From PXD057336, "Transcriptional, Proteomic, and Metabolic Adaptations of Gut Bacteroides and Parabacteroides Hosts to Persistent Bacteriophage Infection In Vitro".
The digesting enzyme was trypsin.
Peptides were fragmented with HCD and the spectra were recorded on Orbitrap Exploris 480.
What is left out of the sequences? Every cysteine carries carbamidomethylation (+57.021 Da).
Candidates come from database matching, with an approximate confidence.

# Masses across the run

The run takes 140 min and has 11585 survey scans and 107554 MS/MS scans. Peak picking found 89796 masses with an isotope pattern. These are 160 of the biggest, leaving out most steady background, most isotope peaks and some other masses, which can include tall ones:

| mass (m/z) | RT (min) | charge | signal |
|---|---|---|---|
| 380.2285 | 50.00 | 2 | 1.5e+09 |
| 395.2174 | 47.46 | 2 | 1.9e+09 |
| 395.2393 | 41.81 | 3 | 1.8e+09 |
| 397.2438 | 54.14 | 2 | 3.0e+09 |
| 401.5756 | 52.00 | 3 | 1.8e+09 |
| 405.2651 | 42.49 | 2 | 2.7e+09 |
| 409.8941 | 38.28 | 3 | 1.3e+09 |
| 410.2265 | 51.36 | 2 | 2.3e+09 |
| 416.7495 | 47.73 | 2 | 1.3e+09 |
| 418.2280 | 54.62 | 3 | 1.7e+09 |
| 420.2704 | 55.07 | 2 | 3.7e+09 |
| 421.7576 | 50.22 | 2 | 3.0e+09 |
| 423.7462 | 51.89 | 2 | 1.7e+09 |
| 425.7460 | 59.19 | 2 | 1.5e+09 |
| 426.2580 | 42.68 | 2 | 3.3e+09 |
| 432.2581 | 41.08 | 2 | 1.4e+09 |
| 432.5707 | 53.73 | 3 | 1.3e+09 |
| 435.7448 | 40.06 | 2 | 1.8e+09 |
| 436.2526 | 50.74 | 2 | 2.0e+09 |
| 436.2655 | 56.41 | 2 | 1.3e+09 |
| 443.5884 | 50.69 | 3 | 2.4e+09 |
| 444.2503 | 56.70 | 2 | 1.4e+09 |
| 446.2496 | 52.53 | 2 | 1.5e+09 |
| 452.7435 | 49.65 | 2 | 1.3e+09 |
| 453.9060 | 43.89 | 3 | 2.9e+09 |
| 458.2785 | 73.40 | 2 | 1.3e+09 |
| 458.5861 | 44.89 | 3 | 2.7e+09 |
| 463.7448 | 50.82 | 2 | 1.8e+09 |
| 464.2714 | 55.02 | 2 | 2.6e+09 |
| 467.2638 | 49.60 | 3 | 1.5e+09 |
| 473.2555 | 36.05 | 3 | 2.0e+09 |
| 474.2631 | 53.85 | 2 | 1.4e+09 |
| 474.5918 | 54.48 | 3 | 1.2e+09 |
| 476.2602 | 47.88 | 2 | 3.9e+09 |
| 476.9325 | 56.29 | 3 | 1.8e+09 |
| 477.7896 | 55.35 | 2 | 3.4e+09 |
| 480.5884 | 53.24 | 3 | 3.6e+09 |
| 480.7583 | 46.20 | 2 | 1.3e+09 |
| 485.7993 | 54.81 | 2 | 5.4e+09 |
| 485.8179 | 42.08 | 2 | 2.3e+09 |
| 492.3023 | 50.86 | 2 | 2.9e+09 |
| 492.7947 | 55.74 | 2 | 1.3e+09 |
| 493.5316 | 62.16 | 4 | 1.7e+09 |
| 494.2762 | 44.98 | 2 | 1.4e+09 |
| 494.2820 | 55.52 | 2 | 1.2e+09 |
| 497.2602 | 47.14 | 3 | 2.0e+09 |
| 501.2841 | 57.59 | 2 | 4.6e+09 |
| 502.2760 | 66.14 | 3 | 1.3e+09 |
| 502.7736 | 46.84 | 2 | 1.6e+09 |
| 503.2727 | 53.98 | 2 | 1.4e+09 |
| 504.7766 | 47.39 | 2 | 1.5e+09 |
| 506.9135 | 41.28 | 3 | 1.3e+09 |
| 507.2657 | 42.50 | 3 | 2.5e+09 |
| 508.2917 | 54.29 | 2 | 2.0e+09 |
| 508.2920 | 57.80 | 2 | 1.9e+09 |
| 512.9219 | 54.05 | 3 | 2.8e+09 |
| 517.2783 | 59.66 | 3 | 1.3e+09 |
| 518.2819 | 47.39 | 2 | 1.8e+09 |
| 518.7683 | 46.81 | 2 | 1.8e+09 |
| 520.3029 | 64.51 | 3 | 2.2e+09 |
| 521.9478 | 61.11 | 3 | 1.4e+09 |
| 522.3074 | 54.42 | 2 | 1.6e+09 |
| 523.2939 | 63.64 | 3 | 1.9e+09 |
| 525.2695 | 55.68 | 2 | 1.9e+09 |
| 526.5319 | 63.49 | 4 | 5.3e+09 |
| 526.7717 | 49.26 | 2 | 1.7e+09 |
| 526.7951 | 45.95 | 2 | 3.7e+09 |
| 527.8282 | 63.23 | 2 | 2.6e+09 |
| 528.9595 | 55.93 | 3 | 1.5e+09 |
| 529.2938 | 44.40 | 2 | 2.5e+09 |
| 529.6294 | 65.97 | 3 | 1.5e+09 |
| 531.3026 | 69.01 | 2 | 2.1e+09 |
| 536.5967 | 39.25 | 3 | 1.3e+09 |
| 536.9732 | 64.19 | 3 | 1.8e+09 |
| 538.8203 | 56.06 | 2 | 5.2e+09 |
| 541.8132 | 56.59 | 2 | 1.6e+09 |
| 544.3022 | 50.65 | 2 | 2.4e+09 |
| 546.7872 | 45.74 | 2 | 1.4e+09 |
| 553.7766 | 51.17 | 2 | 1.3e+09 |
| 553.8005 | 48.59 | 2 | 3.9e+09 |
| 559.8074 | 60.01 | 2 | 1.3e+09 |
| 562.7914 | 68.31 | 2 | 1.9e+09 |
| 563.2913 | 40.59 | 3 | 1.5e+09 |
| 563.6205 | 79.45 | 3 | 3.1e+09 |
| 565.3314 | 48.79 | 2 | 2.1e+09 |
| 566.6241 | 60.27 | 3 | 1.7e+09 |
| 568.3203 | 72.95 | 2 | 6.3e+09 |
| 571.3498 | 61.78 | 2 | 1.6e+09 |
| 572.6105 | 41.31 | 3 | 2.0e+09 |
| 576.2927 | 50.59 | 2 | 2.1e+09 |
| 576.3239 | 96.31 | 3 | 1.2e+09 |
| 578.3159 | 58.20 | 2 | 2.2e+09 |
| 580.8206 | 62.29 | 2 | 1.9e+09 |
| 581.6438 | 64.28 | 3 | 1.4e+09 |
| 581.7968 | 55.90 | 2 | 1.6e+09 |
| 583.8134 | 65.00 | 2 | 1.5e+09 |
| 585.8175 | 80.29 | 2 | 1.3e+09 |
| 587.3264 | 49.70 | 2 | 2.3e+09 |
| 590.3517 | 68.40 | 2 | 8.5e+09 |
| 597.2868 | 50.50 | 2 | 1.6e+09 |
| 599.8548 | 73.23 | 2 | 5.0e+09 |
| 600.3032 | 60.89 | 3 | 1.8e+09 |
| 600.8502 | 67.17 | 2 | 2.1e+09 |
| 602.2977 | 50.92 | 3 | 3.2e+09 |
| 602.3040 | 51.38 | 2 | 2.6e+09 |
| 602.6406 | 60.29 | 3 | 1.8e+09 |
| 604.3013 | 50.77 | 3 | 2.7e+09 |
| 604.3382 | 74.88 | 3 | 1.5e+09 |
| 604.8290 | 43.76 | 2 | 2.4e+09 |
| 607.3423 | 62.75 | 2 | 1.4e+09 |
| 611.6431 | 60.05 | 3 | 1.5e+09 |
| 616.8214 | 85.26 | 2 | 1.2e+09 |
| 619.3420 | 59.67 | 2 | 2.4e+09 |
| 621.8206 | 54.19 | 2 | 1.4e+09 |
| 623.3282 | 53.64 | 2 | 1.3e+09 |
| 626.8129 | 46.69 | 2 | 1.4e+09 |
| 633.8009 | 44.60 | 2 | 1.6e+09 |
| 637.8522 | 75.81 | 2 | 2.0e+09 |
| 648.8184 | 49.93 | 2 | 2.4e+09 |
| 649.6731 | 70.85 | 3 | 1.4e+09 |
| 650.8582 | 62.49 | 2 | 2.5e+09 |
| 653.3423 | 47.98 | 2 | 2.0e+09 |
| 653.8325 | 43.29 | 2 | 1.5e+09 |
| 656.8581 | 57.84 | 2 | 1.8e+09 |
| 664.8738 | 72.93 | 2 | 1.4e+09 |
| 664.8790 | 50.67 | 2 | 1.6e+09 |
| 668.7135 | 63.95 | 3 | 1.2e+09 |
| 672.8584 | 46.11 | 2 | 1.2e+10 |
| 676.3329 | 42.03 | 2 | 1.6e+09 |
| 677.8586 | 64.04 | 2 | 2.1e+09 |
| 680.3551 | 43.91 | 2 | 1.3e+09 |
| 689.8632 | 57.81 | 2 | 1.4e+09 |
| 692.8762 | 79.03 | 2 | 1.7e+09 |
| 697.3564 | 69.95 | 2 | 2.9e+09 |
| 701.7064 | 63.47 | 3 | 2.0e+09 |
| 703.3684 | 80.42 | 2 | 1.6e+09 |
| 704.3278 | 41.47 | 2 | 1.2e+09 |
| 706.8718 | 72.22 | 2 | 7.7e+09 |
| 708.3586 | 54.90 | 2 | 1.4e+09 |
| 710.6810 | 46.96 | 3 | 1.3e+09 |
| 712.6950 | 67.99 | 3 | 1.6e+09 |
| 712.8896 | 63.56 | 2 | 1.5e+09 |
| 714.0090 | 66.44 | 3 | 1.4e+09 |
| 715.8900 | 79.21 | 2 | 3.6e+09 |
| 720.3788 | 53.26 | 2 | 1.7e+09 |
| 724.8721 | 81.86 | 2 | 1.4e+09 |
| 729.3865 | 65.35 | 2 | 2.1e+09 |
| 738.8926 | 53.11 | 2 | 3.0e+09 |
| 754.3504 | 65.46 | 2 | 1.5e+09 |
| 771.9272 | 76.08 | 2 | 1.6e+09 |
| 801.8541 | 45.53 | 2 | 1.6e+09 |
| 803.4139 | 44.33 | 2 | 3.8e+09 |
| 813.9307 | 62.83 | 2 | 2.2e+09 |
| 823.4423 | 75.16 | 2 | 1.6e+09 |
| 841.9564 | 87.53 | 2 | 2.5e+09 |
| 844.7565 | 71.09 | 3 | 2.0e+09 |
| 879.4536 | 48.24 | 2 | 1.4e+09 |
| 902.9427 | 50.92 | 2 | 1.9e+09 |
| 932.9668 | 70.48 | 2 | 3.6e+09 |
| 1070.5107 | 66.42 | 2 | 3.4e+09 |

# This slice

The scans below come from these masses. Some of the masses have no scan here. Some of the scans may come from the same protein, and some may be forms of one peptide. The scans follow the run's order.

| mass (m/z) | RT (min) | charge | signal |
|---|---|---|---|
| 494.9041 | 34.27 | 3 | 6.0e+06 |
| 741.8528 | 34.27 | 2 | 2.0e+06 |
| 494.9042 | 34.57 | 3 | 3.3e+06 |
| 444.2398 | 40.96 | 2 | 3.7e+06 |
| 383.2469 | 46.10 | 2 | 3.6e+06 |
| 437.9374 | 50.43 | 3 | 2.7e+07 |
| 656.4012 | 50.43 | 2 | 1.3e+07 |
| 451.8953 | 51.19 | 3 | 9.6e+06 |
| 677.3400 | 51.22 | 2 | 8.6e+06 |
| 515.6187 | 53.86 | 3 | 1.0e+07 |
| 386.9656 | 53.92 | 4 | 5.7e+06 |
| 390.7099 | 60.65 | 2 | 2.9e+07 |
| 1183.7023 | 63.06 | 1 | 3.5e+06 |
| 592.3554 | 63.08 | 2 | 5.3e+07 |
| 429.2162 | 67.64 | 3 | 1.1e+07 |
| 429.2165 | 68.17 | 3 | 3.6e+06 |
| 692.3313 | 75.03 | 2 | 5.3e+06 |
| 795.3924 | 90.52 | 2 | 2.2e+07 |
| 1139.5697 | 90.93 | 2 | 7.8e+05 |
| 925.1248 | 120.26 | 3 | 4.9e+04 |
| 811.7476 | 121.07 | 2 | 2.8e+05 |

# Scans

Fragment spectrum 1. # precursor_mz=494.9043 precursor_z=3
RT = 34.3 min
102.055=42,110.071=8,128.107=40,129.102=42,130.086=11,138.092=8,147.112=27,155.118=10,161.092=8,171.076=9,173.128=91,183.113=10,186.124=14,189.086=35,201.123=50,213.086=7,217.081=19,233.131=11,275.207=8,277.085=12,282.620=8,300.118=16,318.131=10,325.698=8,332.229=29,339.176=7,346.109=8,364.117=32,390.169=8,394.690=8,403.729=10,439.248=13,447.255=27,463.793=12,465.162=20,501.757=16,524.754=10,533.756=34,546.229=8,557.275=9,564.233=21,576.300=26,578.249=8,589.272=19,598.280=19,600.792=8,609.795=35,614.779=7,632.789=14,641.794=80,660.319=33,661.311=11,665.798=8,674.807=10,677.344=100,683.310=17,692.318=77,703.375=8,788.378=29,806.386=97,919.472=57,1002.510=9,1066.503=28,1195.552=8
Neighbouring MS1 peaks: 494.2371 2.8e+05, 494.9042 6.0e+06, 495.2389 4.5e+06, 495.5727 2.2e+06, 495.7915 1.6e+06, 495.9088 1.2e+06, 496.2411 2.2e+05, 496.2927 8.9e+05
Interpreted peaks: {"immonium E": 102.055, "y1-H2O": 129.102, "y1-NH3": 130.086, "y1": 147.112, "TS-CO internal": 161.092, "TS-H2O internal": 171.076, "a2": 173.128, "b2-H2O": 183.113, "GK internal": 186.124, "TS internal": 189.086, "b2": 201.123, "SE internal": 217.081, "y2": 275.207, "EM(+15.99) internal": 277.085, "TSE-H2O internal": 300.118, "TSE internal": 318.131, "y3": 332.229, "y6 2+": 339.176, "SEM(+15.99)-H2O internal": 346.109, "SEM(+15.99) internal": 364.117, "EM(+15.99)I internal": 390.169, "y7-H2O 2+": 394.690, "y4": 447.255, "TSEM(+15.99) internal": 465.162, "y9-CH4SO 2+": 501.757, "y9-H2O 2+": 524.754, "y9 2+": 533.756, "b5": 564.233, "y5": 576.300, "y10-H2O 2+": 589.272, "y10 2+": 598.280, "y11-CH4SO 2+": 609.795, "y11-H2O 2+": 632.789, "y11 2+": 641.794, "y6-NH3": 660.319, "y6": 677.344, "y12-H2O 2+": 683.310, "y12 2+": 692.318, "y7-H2O": 788.378, "y7": 806.386, "y8": 919.472, "y9-CH4SO": 1002.510, "y9": 1066.503, "y10": 1195.552}
Candidates: {"VTSEM(+15.99)IETEDGKK": "very strong"}

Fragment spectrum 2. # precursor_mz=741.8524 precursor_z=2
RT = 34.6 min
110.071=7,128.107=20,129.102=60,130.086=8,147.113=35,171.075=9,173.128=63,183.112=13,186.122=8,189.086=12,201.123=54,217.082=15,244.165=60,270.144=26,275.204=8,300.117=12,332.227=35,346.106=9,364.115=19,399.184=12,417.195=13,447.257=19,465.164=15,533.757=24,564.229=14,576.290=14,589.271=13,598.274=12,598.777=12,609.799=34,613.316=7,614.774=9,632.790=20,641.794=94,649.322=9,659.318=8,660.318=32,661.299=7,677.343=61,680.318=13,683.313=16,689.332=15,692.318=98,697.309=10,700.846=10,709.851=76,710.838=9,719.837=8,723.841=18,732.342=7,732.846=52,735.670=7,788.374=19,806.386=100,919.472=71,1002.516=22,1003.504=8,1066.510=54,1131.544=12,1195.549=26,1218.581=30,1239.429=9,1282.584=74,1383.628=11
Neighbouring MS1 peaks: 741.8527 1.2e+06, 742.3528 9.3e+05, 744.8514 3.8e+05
The same neutral mass as scan 1, at another charge and at about the same time. Recurring here: that scan's y7, y8, y9, y9 2+, y10, y10 2+, y11 2+ and y12 2+.
Interpreted peaks: {"y1-H2O": 129.102, "y1-NH3": 130.086, "y1": 147.113, "TS-H2O internal": 171.075, "a2": 173.128, "b2-H2O": 183.112, "GK internal": 186.122, "TS internal": 189.086, "b2": 201.123, "SE internal": 217.082, "b3-H2O": 270.144, "y2": 275.204, "y3": 332.227, "SEM(+15.99)-H2O internal": 346.106, "SEM(+15.99) internal": 364.115, "b4-H2O": 399.184, "b4": 417.195, "y4": 447.257, "TSEM(+15.99) internal": 465.164, "y9 2+": 533.757, "b5": 564.229, "y5": 576.290, "y10-H2O 2+": 589.271, "y10 2+": 598.274, "y10 2+ M+1": 598.777, "y11-CH4SO 2+": 609.799, "b6-CH4SO": 613.316, "y11-H2O 2+": 632.790, "y11 2+": 641.794, "y6-NH3": 660.318, "y6": 677.343, "y12-H2O 2+": 683.313, "y12 2+": 692.318, "prec-CH4SO 2+": 709.851, "prec-H2O 2+": 732.846, "y7-H2O": 788.374, "y7": 806.386, "y8": 919.472, "y9": 1066.510, "y10-CH4SO": 1131.544, "y10": 1195.549, "y11-CH4SO": 1218.581, "y11": 1282.584, "y12": 1383.628}
Candidates: {"VTSEM(+15.99)IETEDGKK": "very strong"}

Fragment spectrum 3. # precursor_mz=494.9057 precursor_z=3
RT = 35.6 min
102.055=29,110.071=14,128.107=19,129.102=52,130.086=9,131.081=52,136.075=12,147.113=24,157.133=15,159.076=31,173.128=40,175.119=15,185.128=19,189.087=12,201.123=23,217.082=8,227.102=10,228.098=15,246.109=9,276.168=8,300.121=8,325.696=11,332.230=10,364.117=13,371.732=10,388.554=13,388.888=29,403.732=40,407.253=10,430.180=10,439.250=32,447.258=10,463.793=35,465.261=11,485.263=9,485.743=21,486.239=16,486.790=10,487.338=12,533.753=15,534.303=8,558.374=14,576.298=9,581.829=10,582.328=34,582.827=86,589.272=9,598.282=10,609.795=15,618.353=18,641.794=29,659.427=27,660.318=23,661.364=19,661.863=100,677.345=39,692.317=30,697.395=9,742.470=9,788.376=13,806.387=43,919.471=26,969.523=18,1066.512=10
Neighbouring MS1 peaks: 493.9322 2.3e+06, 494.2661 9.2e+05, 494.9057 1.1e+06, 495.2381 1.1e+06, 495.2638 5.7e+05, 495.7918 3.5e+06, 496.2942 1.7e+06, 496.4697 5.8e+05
The same precursor as scan 1. The peaks in common include that scan's y6, y7, y8, y9, y9 2+, y10 2+, y11 2+ and y12 2+.
Interpreted peaks: {"immonium E": 102.055, "y1-H2O": 129.102, "y1-NH3": 130.086, "y1": 147.113, "a2": 173.128, "b2": 201.123, "y3": 332.230, "SEM(+15.99) internal": 364.117, "y4": 447.258, "y9 2+": 533.753, "y5": 576.298, "y10-H2O 2+": 589.272, "y10 2+": 598.282, "y11-CH4SO 2+": 609.795, "y11 2+": 641.794, "y6-NH3": 660.318, "y6": 677.345, "y12 2+": 692.317, "y7-H2O": 788.376, "y7": 806.387, "y8": 919.471, "y9": 1066.512}
Candidates: {"VTSEM(+15.99)IETEDGKK": "very strong"}

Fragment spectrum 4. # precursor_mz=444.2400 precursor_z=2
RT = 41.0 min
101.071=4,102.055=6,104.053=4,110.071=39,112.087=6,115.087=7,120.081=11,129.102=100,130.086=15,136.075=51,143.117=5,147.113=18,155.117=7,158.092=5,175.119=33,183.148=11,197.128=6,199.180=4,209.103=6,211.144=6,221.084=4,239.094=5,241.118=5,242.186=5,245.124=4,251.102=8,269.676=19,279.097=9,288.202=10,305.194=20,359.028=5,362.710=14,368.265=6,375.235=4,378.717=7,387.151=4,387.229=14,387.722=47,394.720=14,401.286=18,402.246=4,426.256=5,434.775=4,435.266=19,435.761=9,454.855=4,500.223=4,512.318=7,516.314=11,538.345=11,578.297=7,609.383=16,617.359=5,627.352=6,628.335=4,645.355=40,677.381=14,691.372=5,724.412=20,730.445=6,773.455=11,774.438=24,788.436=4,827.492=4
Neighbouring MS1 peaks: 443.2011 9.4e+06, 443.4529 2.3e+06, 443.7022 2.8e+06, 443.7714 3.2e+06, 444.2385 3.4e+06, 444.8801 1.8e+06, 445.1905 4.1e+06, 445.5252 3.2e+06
Interpreted peaks: {"immonium H": 110.071, "immonium R-NH3": 112.087, "immonium Y": 136.075, "y1-NH3": 158.092, "y1": 175.119, "a2": 251.102, "y4 2+": 269.676, "b2": 279.097, "y2": 288.202, "y5 2+": 305.194, "y6 2+": 362.710, "y3": 401.286, "y4": 538.345, "y5": 609.383, "y6": 724.412}
Candidates: {"YDAHIIR": "very strong"}
Probably co-isolated: RIIEISR, 2+, precursor 443.78. Ions: y3 375.235, b4 512.318, y5 617.359, y6 730.445

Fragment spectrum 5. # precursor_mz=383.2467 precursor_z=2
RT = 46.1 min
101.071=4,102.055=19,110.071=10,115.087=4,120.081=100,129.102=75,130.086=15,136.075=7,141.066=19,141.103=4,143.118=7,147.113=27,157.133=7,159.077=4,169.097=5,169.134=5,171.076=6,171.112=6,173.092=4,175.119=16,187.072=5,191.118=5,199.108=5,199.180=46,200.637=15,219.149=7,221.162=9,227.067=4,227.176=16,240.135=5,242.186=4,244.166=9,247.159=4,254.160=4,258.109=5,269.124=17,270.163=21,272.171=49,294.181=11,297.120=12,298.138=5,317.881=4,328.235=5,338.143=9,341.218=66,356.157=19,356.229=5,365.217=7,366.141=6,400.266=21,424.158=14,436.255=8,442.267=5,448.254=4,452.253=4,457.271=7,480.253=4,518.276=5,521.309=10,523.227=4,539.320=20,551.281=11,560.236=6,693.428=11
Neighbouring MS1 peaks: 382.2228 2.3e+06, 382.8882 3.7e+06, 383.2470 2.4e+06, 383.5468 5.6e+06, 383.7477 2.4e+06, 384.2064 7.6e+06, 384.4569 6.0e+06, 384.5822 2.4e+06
Interpreted peaks: {"y1-H2O": 129.102, "y1-NH3": 130.086, "y1": 147.113, "a2": 199.180, "b2": 227.176, "y2": 244.166, "y5 2+": 270.163, "y3": 341.218, "y4": 442.267, "y5-H2O": 521.309, "y5": 539.320}
Candidates: {"ILPTPPK": "very strong"}
Probably co-isolated: IKNIEDAAFK, 3+, precursor 383.55. Ions: b2 242.186, y2 294.181, b3 356.229, y3 365.217, y4 436.255, y5 551.281

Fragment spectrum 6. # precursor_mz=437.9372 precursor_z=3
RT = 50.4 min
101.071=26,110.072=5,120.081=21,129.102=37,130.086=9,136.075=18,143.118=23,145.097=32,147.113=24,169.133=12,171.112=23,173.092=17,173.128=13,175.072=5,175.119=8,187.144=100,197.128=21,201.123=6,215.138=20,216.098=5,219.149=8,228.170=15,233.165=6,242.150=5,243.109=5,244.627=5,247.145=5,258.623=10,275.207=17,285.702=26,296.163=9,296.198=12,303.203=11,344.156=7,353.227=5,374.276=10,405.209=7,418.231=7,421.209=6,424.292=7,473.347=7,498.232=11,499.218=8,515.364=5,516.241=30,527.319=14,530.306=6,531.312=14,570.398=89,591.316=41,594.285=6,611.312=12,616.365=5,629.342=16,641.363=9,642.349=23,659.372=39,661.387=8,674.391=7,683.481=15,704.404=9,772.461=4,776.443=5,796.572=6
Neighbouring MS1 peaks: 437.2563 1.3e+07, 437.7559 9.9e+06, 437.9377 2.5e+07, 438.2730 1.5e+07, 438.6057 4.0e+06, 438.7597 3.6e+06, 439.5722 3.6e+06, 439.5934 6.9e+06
Interpreted peaks: {"immonium Q": 101.071, "y1-H2O": 129.102, "y1-NH3": 130.086, "a2": 145.097, "y1": 147.113, "b2": 173.092, "y2": 275.207, "y5 2+": 285.702, "PVV internal": 296.198, "TNQ internal": 344.156, "y3": 374.276, "PVVK internal": 424.292, "y4": 473.347, "b5-H2O": 498.232, "b5-NH3": 499.218, "b5": 516.241, "y5": 570.398, "b6-H2O": 611.312, "y6": 683.481, "y7": 796.572}
Candidates: {"TATNQLLPVVKK": "very strong"}

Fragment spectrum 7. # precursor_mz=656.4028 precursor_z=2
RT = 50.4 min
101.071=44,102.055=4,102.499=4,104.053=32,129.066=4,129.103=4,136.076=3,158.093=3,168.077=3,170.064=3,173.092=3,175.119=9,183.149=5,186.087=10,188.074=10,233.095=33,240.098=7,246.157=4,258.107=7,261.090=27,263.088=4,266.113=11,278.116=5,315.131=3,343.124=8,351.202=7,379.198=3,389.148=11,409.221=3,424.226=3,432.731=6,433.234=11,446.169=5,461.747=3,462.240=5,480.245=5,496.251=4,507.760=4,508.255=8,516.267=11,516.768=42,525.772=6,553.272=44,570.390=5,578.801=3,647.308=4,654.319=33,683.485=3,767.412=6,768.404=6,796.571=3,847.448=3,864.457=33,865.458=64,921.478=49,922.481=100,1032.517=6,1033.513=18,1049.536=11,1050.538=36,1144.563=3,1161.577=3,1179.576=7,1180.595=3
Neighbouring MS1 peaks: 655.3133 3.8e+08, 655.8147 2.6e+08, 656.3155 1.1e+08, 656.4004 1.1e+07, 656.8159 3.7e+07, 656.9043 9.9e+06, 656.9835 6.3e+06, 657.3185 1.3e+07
The same neutral mass as scan 6, at another charge and at about the same time. Shared peaks include scan 6's b2, y5, y6 and y7.
Interpreted peaks: {"immonium Q": 101.071, "y1-H2O": 129.103, "b2": 173.092, "y5": 570.390, "y6": 683.485, "y7": 796.571}
Candidates: {"TATNQLLPVVKK": "strong"}
Probably co-isolated: MEQGPLTGSYAR, 2+, precursor 655.31. Ions: y1 175.119, y2 246.157, b2 261.090, b3 389.148, y3 409.221, b4 446.169, y4 496.251, y5 553.272, y6 654.319, y8 864.457, y9 921.478, y10 1049.536

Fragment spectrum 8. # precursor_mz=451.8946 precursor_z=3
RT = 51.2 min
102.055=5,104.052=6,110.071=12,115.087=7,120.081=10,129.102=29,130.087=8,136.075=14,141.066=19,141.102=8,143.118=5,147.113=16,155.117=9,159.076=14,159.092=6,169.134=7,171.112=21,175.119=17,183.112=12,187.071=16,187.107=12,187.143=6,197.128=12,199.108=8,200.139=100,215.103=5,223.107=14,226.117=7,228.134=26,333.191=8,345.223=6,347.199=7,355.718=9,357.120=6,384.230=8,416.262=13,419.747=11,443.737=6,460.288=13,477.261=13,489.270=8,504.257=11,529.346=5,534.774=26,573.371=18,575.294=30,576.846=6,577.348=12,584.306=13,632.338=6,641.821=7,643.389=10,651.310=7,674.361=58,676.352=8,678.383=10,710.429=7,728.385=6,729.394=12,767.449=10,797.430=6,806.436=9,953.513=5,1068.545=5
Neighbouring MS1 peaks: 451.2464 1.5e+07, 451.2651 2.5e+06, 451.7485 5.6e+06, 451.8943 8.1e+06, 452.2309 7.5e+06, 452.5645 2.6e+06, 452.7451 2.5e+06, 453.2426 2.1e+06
Interpreted peaks: {"immonium H": 110.071, "a2": 159.076, "y1": 175.119, "b2": 187.071, "y3": 347.199, "y6 2+": 355.718, "y7 2+": 384.230, "y8 2+": 419.747, "y4": 460.288, "y9 2+": 477.261, "y10 2+": 534.774, "y5": 573.371, "y11 2+": 584.306, "y12 2+": 641.821, "y6": 710.429, "y7": 767.449, "y9": 953.513, "y10": 1068.545}
Candidates: {"ADVDDAGHLITAR": "very strong"}

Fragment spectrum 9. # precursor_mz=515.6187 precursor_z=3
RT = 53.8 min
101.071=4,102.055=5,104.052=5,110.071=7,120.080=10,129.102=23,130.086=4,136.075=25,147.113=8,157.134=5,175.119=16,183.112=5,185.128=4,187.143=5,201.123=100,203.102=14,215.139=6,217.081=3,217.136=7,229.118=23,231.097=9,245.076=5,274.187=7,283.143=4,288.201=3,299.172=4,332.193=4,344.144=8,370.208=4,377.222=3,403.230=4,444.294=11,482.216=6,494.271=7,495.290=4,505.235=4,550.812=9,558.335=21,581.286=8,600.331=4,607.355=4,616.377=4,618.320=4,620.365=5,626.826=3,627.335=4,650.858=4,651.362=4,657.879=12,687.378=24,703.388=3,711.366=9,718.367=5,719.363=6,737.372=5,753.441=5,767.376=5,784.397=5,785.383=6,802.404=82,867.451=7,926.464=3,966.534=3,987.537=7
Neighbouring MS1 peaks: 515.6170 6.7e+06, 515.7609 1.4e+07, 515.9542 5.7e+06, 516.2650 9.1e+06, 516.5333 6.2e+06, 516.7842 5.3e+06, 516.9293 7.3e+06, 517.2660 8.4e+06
Interpreted peaks: {"immonium E": 102.055, "immonium H": 110.071, "immonium F": 120.080, "y1": 175.119, "a2": 203.102, "b2": 231.097, "y6 2+": 377.222, "y8 2+": 494.271, "y9 2+": 550.812, "y10 2+": 607.355, "y5": 616.377, "b6-H2O": 627.335, "y11 2+": 657.879, "y6": 753.441, "y8": 987.537}
Candidates: {"TETLISFHEAIKR": "very strong"}
Probably co-isolated: DLDENGIVR, 2+, precursor 515.76. Ions: b2 229.118, y2 274.187, b3 344.144, y4 444.294, y5 558.335, y6 687.378, y7 802.404

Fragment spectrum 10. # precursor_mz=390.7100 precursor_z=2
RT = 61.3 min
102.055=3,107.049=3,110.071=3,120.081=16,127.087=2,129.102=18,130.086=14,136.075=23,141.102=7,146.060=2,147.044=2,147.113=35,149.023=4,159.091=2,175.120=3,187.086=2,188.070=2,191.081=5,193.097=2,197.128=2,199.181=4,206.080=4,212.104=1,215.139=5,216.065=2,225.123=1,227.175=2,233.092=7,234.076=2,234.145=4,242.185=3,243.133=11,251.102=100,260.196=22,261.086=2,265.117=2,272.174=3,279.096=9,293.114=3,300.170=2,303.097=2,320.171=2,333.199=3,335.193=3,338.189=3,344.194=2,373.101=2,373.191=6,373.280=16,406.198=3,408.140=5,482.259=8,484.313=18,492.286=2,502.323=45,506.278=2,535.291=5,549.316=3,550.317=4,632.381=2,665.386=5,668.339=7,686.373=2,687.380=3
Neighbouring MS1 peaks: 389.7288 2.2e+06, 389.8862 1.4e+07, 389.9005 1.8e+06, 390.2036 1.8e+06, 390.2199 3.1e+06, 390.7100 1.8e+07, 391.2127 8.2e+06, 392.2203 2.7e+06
Interpreted peaks: none
Candidates: no peptide assigned

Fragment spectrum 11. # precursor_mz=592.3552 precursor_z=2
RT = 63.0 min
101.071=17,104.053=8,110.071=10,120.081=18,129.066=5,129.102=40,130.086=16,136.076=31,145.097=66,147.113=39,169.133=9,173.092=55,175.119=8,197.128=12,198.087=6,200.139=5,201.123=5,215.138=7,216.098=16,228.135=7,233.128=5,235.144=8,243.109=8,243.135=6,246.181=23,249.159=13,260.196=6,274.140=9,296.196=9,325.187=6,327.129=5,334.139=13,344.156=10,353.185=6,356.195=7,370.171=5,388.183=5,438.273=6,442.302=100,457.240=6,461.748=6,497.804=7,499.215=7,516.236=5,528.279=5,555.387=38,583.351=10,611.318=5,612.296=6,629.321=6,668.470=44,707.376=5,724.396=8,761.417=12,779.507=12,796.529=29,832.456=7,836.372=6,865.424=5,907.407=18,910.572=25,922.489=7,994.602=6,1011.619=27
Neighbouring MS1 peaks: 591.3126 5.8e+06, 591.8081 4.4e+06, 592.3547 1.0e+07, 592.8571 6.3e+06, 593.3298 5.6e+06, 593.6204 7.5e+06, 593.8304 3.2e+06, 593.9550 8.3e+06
Relative to scan 6, this peptide measures about 128.09 Da lighter. Recurring here: that scan's b2, b5 and y1. Moved by the same mass: that scan's y3 to 246.181 (y2 here), y5 to 442.302 (y4 here), y6 to 555.387 (y5 here), y7 to 668.470 (y6 here).
Interpreted peaks: {"immonium Q": 101.071, "y1-H2O": 129.102, "y1-NH3": 130.086, "a2": 145.097, "y1": 147.113, "PV-CO internal": 169.133, "b2": 173.092, "PV internal": 197.128, "TN-H2O internal": 198.087, "TN internal": 216.098, "NQ internal": 243.109, "y2": 246.181, "b3": 274.140, "PVV internal": 296.196, "TNQ internal": 344.156, "NQL internal": 356.195, "b4-H2O": 370.171, "b4": 388.183, "y4": 442.302, "TNQL internal": 457.240, "y9-NH3 2+": 497.804, "b5-NH3": 499.215, "b5": 516.236, "y5": 555.387, "prec-H2O 2+": 583.351, "b6-H2O": 611.318, "b6-NH3": 612.296, "b6": 629.321, "y6": 668.470, "b7-H2O": 724.396, "y7-NH3": 779.507, "y7": 796.529, "y8": 910.572, "y9-NH3": 994.602, "y9": 1011.619}
Candidates: {"TATNQLLPVVK": "very strong"}

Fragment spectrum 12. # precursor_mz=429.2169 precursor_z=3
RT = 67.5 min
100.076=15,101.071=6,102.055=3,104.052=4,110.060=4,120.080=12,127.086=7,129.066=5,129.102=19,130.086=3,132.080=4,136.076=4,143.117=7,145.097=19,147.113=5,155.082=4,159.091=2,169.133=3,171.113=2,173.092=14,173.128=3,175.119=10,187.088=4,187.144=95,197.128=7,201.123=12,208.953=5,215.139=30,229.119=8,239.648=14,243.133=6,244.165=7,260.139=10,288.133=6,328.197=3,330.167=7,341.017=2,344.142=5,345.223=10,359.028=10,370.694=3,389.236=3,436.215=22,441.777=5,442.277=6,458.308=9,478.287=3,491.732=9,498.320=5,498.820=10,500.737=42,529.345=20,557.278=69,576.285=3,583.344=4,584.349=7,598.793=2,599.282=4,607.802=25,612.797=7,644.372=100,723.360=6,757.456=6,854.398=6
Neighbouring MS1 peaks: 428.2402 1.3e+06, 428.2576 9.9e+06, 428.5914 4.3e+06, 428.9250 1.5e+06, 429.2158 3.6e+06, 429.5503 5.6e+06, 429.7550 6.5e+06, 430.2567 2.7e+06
Interpreted peaks: {"immonium E": 102.055, "immonium M": 104.052, "immonium F": 120.080, "a2": 145.097, "b2-H2O": 155.082, "b2": 173.092, "y1": 175.119, "y3 2+": 239.648, "y5 2+": 370.694, "y6 2+": 436.215, "y3": 478.287, "y7-H2O 2+": 491.732, "y7 2+": 500.737, "y8 2+": 557.278, "y4-NH3": 576.285, "y9-H2O 2+": 598.793, "y9 2+": 607.802, "y5-NH3": 723.360, "y6-NH3": 854.398}
Candidates: {"ATLEMFDRFR": "very strong"}
Probably co-isolated: TLDALGLR, 2+, precursor 429.76. Ions: b2 215.139, b3 330.167, y3 345.223, y4 458.308, y5 529.345, y6 644.372, y7 757.456

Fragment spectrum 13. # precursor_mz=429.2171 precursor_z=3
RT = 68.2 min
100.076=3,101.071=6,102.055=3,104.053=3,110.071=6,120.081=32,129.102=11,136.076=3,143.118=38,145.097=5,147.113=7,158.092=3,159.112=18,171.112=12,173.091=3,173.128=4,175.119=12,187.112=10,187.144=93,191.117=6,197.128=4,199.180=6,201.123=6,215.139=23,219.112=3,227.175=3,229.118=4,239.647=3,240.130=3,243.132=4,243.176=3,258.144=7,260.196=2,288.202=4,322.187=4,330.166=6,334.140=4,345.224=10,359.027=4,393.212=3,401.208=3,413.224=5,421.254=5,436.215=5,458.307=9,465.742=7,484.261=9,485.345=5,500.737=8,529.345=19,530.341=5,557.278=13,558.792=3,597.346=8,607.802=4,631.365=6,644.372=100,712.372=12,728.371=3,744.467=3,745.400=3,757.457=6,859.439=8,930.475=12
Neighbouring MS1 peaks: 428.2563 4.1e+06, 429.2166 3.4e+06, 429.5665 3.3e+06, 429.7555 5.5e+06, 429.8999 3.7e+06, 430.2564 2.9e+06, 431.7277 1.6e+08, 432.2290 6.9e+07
The same precursor as scan 12. Shared peaks include scan 12's b2, y1, y3 2+, y6 2+, y7 2+, y8 2+ and y9 2+.
Interpreted peaks: {"immonium E": 102.055, "immonium M": 104.053, "immonium F": 120.081, "a2": 145.097, "y1-NH3": 158.092, "b2": 173.091, "y1": 175.119, "y3 2+": 239.647, "y2": 322.187, "y6 2+": 436.215, "y7 2+": 500.737, "y8 2+": 557.278, "y9 2+": 607.802}
Candidates: {"ATLEMFDRFR": "strong"}
Probably co-isolated: TLDALGLR, 2+, precursor 429.76. Ions: b2 215.139, y2 288.202, b3 330.166, y3 345.224, y4 458.307, y5 529.345, y6 644.372, y7 757.457

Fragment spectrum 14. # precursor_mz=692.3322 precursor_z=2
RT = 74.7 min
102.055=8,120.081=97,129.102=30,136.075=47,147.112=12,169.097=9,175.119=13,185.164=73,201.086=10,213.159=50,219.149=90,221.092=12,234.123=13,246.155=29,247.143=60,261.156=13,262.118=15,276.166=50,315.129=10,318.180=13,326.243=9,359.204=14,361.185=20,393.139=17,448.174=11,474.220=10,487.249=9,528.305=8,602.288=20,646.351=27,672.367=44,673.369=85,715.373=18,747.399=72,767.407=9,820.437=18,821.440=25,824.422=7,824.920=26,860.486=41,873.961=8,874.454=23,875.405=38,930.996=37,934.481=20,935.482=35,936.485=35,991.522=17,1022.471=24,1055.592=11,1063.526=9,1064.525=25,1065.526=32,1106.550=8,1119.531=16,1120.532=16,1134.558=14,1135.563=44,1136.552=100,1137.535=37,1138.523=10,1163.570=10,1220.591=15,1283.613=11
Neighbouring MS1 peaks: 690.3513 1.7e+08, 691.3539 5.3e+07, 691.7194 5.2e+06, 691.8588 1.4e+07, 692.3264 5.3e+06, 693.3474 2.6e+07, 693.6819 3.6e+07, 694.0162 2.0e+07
Interpreted peaks: {"immonium Y": 136.075, "y1": 175.119, "b2": 221.092, "y2": 246.155, "y3": 361.185, "b4": 393.139, "y12-NH3 2+": 602.288, "y6": 646.351, "y7": 747.399, "y8": 860.486, "y9": 991.522, "y10": 1106.550, "y11": 1163.570, "y12": 1220.591}
Candidates: {"YGGDMLTSVVDAR": "very strong"}
Probably co-isolated: VFNFCIQDSPR, 2+, precursor 691.83. Ions: b2 247.143, y3 359.204, y6 715.373, y7 875.405, y8 1022.471

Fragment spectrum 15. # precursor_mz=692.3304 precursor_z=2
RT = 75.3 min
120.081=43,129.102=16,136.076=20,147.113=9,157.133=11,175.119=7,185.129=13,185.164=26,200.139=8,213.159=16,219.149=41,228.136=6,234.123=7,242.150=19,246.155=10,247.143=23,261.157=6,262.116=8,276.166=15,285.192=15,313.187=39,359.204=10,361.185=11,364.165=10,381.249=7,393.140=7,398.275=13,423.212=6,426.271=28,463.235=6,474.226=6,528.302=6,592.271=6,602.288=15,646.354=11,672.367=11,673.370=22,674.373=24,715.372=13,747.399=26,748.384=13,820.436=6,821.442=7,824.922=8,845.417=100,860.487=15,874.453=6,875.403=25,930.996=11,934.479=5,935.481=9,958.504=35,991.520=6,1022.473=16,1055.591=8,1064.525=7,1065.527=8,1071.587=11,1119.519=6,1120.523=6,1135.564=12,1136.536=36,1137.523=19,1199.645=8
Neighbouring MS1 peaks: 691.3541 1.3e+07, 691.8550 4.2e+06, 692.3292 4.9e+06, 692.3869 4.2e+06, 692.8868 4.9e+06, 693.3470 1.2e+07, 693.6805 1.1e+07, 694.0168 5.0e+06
The same precursor as scan 14. Shared peaks include scan 14's b4, y1, y2, y3, y6, y7, y8 and y9.
Interpreted peaks: {"immonium Y": 136.076, "y1": 175.119, "y2": 246.155, "y3": 361.185, "b4": 393.140, "y12-NH3 2+": 602.288, "y6": 646.354, "y7": 747.399, "y8": 860.487, "y9": 991.520}
Candidates: {"YGGDMLTSVVDAR": "strong", "VFNFCIQDSPR as its M+1 isotope": "very weak"}
Different peptides fit this precursor.
Probably co-isolated: IAGAILPGVEVCGK, 2+, precursor 692.39. Ions: y1 147.113, b2 185.129, b3 242.150, b4 313.187, y3 364.165, b5 426.271, y4 463.235, y8 845.417, y9 958.504, y10 1071.587, y12 1199.645

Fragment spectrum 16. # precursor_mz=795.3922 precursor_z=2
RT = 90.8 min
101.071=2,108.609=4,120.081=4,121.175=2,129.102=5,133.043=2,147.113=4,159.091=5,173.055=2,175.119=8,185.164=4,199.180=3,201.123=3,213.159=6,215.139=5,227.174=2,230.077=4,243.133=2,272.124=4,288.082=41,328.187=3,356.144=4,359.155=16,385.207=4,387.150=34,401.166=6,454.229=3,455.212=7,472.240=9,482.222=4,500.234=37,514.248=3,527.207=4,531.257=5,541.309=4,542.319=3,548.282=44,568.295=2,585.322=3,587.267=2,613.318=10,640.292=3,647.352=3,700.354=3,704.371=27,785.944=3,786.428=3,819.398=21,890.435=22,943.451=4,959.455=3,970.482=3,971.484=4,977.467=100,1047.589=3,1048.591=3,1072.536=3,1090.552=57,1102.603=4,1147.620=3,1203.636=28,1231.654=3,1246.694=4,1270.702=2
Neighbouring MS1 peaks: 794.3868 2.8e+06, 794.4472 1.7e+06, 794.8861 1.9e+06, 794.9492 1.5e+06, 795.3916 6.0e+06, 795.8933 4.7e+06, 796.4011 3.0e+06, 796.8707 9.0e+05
Interpreted peaks: {"immonium F": 120.081, "b2": 173.055, "y1": 175.119, "VL-CO internal": 185.164, "LI-CO internal": 199.180, "IS internal": 201.123, "VL internal": 213.159, "LI internal": 227.174, "GDV internal": 272.124, "b3": 288.082, "DVL internal": 328.187, "a4": 359.155, "GDVL internal": 385.207, "b4": 387.150, "a5": 472.240, "b5-H2O": 482.222, "b5": 500.234, "y4-NH3": 531.257, "y4": 548.282, "a6": 585.322, "b6": 613.318, "y5": 647.352, "b7": 700.354, "y6": 704.371, "y7": 819.398, "y8": 890.435, "y9-H2O": 959.455, "y9": 977.467, "y10-H2O": 1072.536, "y10": 1090.552, "y11": 1203.636}
Candidates: {"DGDVLISADGVPFER": "very strong"}

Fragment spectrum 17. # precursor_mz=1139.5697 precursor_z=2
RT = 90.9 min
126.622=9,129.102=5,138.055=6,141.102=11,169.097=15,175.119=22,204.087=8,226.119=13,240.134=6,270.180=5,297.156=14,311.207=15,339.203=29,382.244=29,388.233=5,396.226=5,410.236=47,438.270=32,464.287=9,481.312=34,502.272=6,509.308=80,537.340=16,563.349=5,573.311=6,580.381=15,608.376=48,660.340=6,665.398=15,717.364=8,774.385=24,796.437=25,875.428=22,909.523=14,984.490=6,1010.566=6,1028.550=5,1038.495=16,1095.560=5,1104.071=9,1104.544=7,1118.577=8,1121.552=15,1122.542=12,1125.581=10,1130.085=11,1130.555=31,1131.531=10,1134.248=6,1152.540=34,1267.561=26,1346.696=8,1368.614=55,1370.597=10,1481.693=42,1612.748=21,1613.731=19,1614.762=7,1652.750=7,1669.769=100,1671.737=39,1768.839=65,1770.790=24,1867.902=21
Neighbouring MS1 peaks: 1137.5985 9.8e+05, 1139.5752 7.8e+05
Interpreted peaks: none
Candidates: no peptide assigned

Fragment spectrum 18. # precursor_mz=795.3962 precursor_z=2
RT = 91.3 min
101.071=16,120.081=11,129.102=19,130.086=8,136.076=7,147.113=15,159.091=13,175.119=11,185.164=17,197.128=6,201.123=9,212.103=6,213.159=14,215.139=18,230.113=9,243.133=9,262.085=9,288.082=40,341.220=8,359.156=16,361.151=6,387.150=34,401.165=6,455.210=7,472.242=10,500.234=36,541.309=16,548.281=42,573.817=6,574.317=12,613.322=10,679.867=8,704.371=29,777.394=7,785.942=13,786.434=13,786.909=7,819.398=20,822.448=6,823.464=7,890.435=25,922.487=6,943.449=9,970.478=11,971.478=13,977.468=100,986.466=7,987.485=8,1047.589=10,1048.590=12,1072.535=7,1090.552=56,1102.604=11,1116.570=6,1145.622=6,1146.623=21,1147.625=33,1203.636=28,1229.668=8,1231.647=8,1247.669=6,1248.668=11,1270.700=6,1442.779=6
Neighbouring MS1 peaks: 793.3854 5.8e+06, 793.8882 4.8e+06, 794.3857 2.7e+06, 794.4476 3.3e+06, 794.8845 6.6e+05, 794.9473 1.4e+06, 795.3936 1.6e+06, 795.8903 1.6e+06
Same precursor as scan 16 and at about the same time. The peaks in common include scan 16's y1, y4, y6, y7, y8, y9, y10 and y11.
Interpreted peaks: {"immonium F": 120.081, "y1": 175.119, "VL-CO internal": 185.164, "VP internal": 197.128, "IS internal": 201.123, "VL internal": 213.159, "b3": 288.082, "a4": 359.156, "b4": 387.150, "a5": 472.242, "b5": 500.234, "y4": 548.281, "b6": 613.322, "y6": 704.371, "y7": 819.398, "y8": 890.435, "y9": 977.468, "y10-H2O": 1072.535, "y10": 1090.552, "y11": 1203.636}
Candidates: {"DGDVLISADGVPFER": "very strong"}

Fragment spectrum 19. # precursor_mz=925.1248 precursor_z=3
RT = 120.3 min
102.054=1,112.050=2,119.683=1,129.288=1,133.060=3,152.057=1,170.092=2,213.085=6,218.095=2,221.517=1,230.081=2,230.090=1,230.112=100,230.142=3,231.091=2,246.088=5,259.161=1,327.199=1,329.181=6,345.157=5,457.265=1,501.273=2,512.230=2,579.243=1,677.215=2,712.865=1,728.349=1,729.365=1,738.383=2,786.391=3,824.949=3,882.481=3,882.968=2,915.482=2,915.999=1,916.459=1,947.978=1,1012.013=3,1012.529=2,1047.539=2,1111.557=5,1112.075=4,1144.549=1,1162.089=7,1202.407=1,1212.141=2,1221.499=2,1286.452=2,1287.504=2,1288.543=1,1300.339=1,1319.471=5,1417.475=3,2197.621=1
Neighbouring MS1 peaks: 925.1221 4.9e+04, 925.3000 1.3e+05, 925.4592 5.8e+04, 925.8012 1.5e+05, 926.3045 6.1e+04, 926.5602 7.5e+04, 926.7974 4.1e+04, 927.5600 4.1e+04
Interpreted peaks: none
Candidates: unidentified

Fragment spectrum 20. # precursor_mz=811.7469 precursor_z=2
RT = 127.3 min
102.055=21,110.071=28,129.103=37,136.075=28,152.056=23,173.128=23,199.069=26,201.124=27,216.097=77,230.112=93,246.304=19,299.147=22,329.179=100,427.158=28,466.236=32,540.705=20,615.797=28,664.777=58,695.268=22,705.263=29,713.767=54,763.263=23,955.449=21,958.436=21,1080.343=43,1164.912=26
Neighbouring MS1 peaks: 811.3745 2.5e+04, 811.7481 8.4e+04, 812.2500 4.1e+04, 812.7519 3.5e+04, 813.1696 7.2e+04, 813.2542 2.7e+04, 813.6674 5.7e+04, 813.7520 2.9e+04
Interpreted peaks: none
Candidates: unknown

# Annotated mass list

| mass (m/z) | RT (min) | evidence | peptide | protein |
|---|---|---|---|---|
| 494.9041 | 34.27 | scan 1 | VTSEM(+15.99)IETEDGKK | nuoI |
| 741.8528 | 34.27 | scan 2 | VTSEM(+15.99)IETEDGKK | nuoI |
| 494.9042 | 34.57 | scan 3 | VTSEM(+15.99)IETEDGKK | nuoI |
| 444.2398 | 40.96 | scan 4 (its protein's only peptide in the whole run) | YDAHIIR | asparaginase (A0A6N2UPX8) (rests on one peptide) |
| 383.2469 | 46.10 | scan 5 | ILPTPPK | DUF5018 domain-containing protein (A0AAQ0LQI7) |
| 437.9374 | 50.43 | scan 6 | TATNQLLPVVKK | rseP |
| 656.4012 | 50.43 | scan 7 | TATNQLLPVVKK | rseP |
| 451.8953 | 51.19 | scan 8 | ADVDDAGHLITAR | DUF5018 domain-containing protein (A0AAQ0LQI7) |
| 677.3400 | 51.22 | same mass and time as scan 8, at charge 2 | ADVDDAGHLITAR | DUF5018 domain-containing protein (A0AAQ0LQI7) |
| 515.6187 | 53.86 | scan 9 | TETLISFHEAIKR | AsnC family transcriptional regulator (A0A414LGC3) |
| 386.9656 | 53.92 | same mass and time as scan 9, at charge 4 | TETLISFHEAIKR | AsnC family transcriptional regulator (A0A414LGC3) |
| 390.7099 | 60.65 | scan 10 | unknown | - |
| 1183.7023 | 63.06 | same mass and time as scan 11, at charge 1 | TATNQLLPVVK | rseP |
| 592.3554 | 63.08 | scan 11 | TATNQLLPVVK | rseP |
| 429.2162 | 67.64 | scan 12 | ATLEMFDRFR | nuoI |
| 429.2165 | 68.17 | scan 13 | ATLEMFDRFR | nuoI |
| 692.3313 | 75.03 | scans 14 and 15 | YGGDMLTSVVDAR | rseP |
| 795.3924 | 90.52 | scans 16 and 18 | DGDVLISADGVPFER | rseP |
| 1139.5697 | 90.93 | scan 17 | unknown | - |
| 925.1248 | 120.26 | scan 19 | unknown | - |
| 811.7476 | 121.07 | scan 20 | unknown | - |

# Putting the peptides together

- Scans 1, 2, 3, 12 and 13: 2 peptides of NADH-quinone oxidoreductase subunit I (nuoI, A0A6N2W9V9, Bacteroides intestinalis). These scans cover residues 46-55 and 87-99 of its 170 residues.
- Scans 5 and 8: 2 peptides of DUF5018 domain-containing protein (DWX27_06685, A0AAQ0LQI7, Bacteroides intestinalis). These scans cover residues 126-132 and 196-208 of its 472 residues.
- Scans 6, 7, 11, 14, 15, 16 and 18: 4 peptides of Zinc metalloprotease (rseP, A0A414LGL1, Bacteroides intestinalis). These scans cover residues 158-185 and 303-314 of its 444 residues.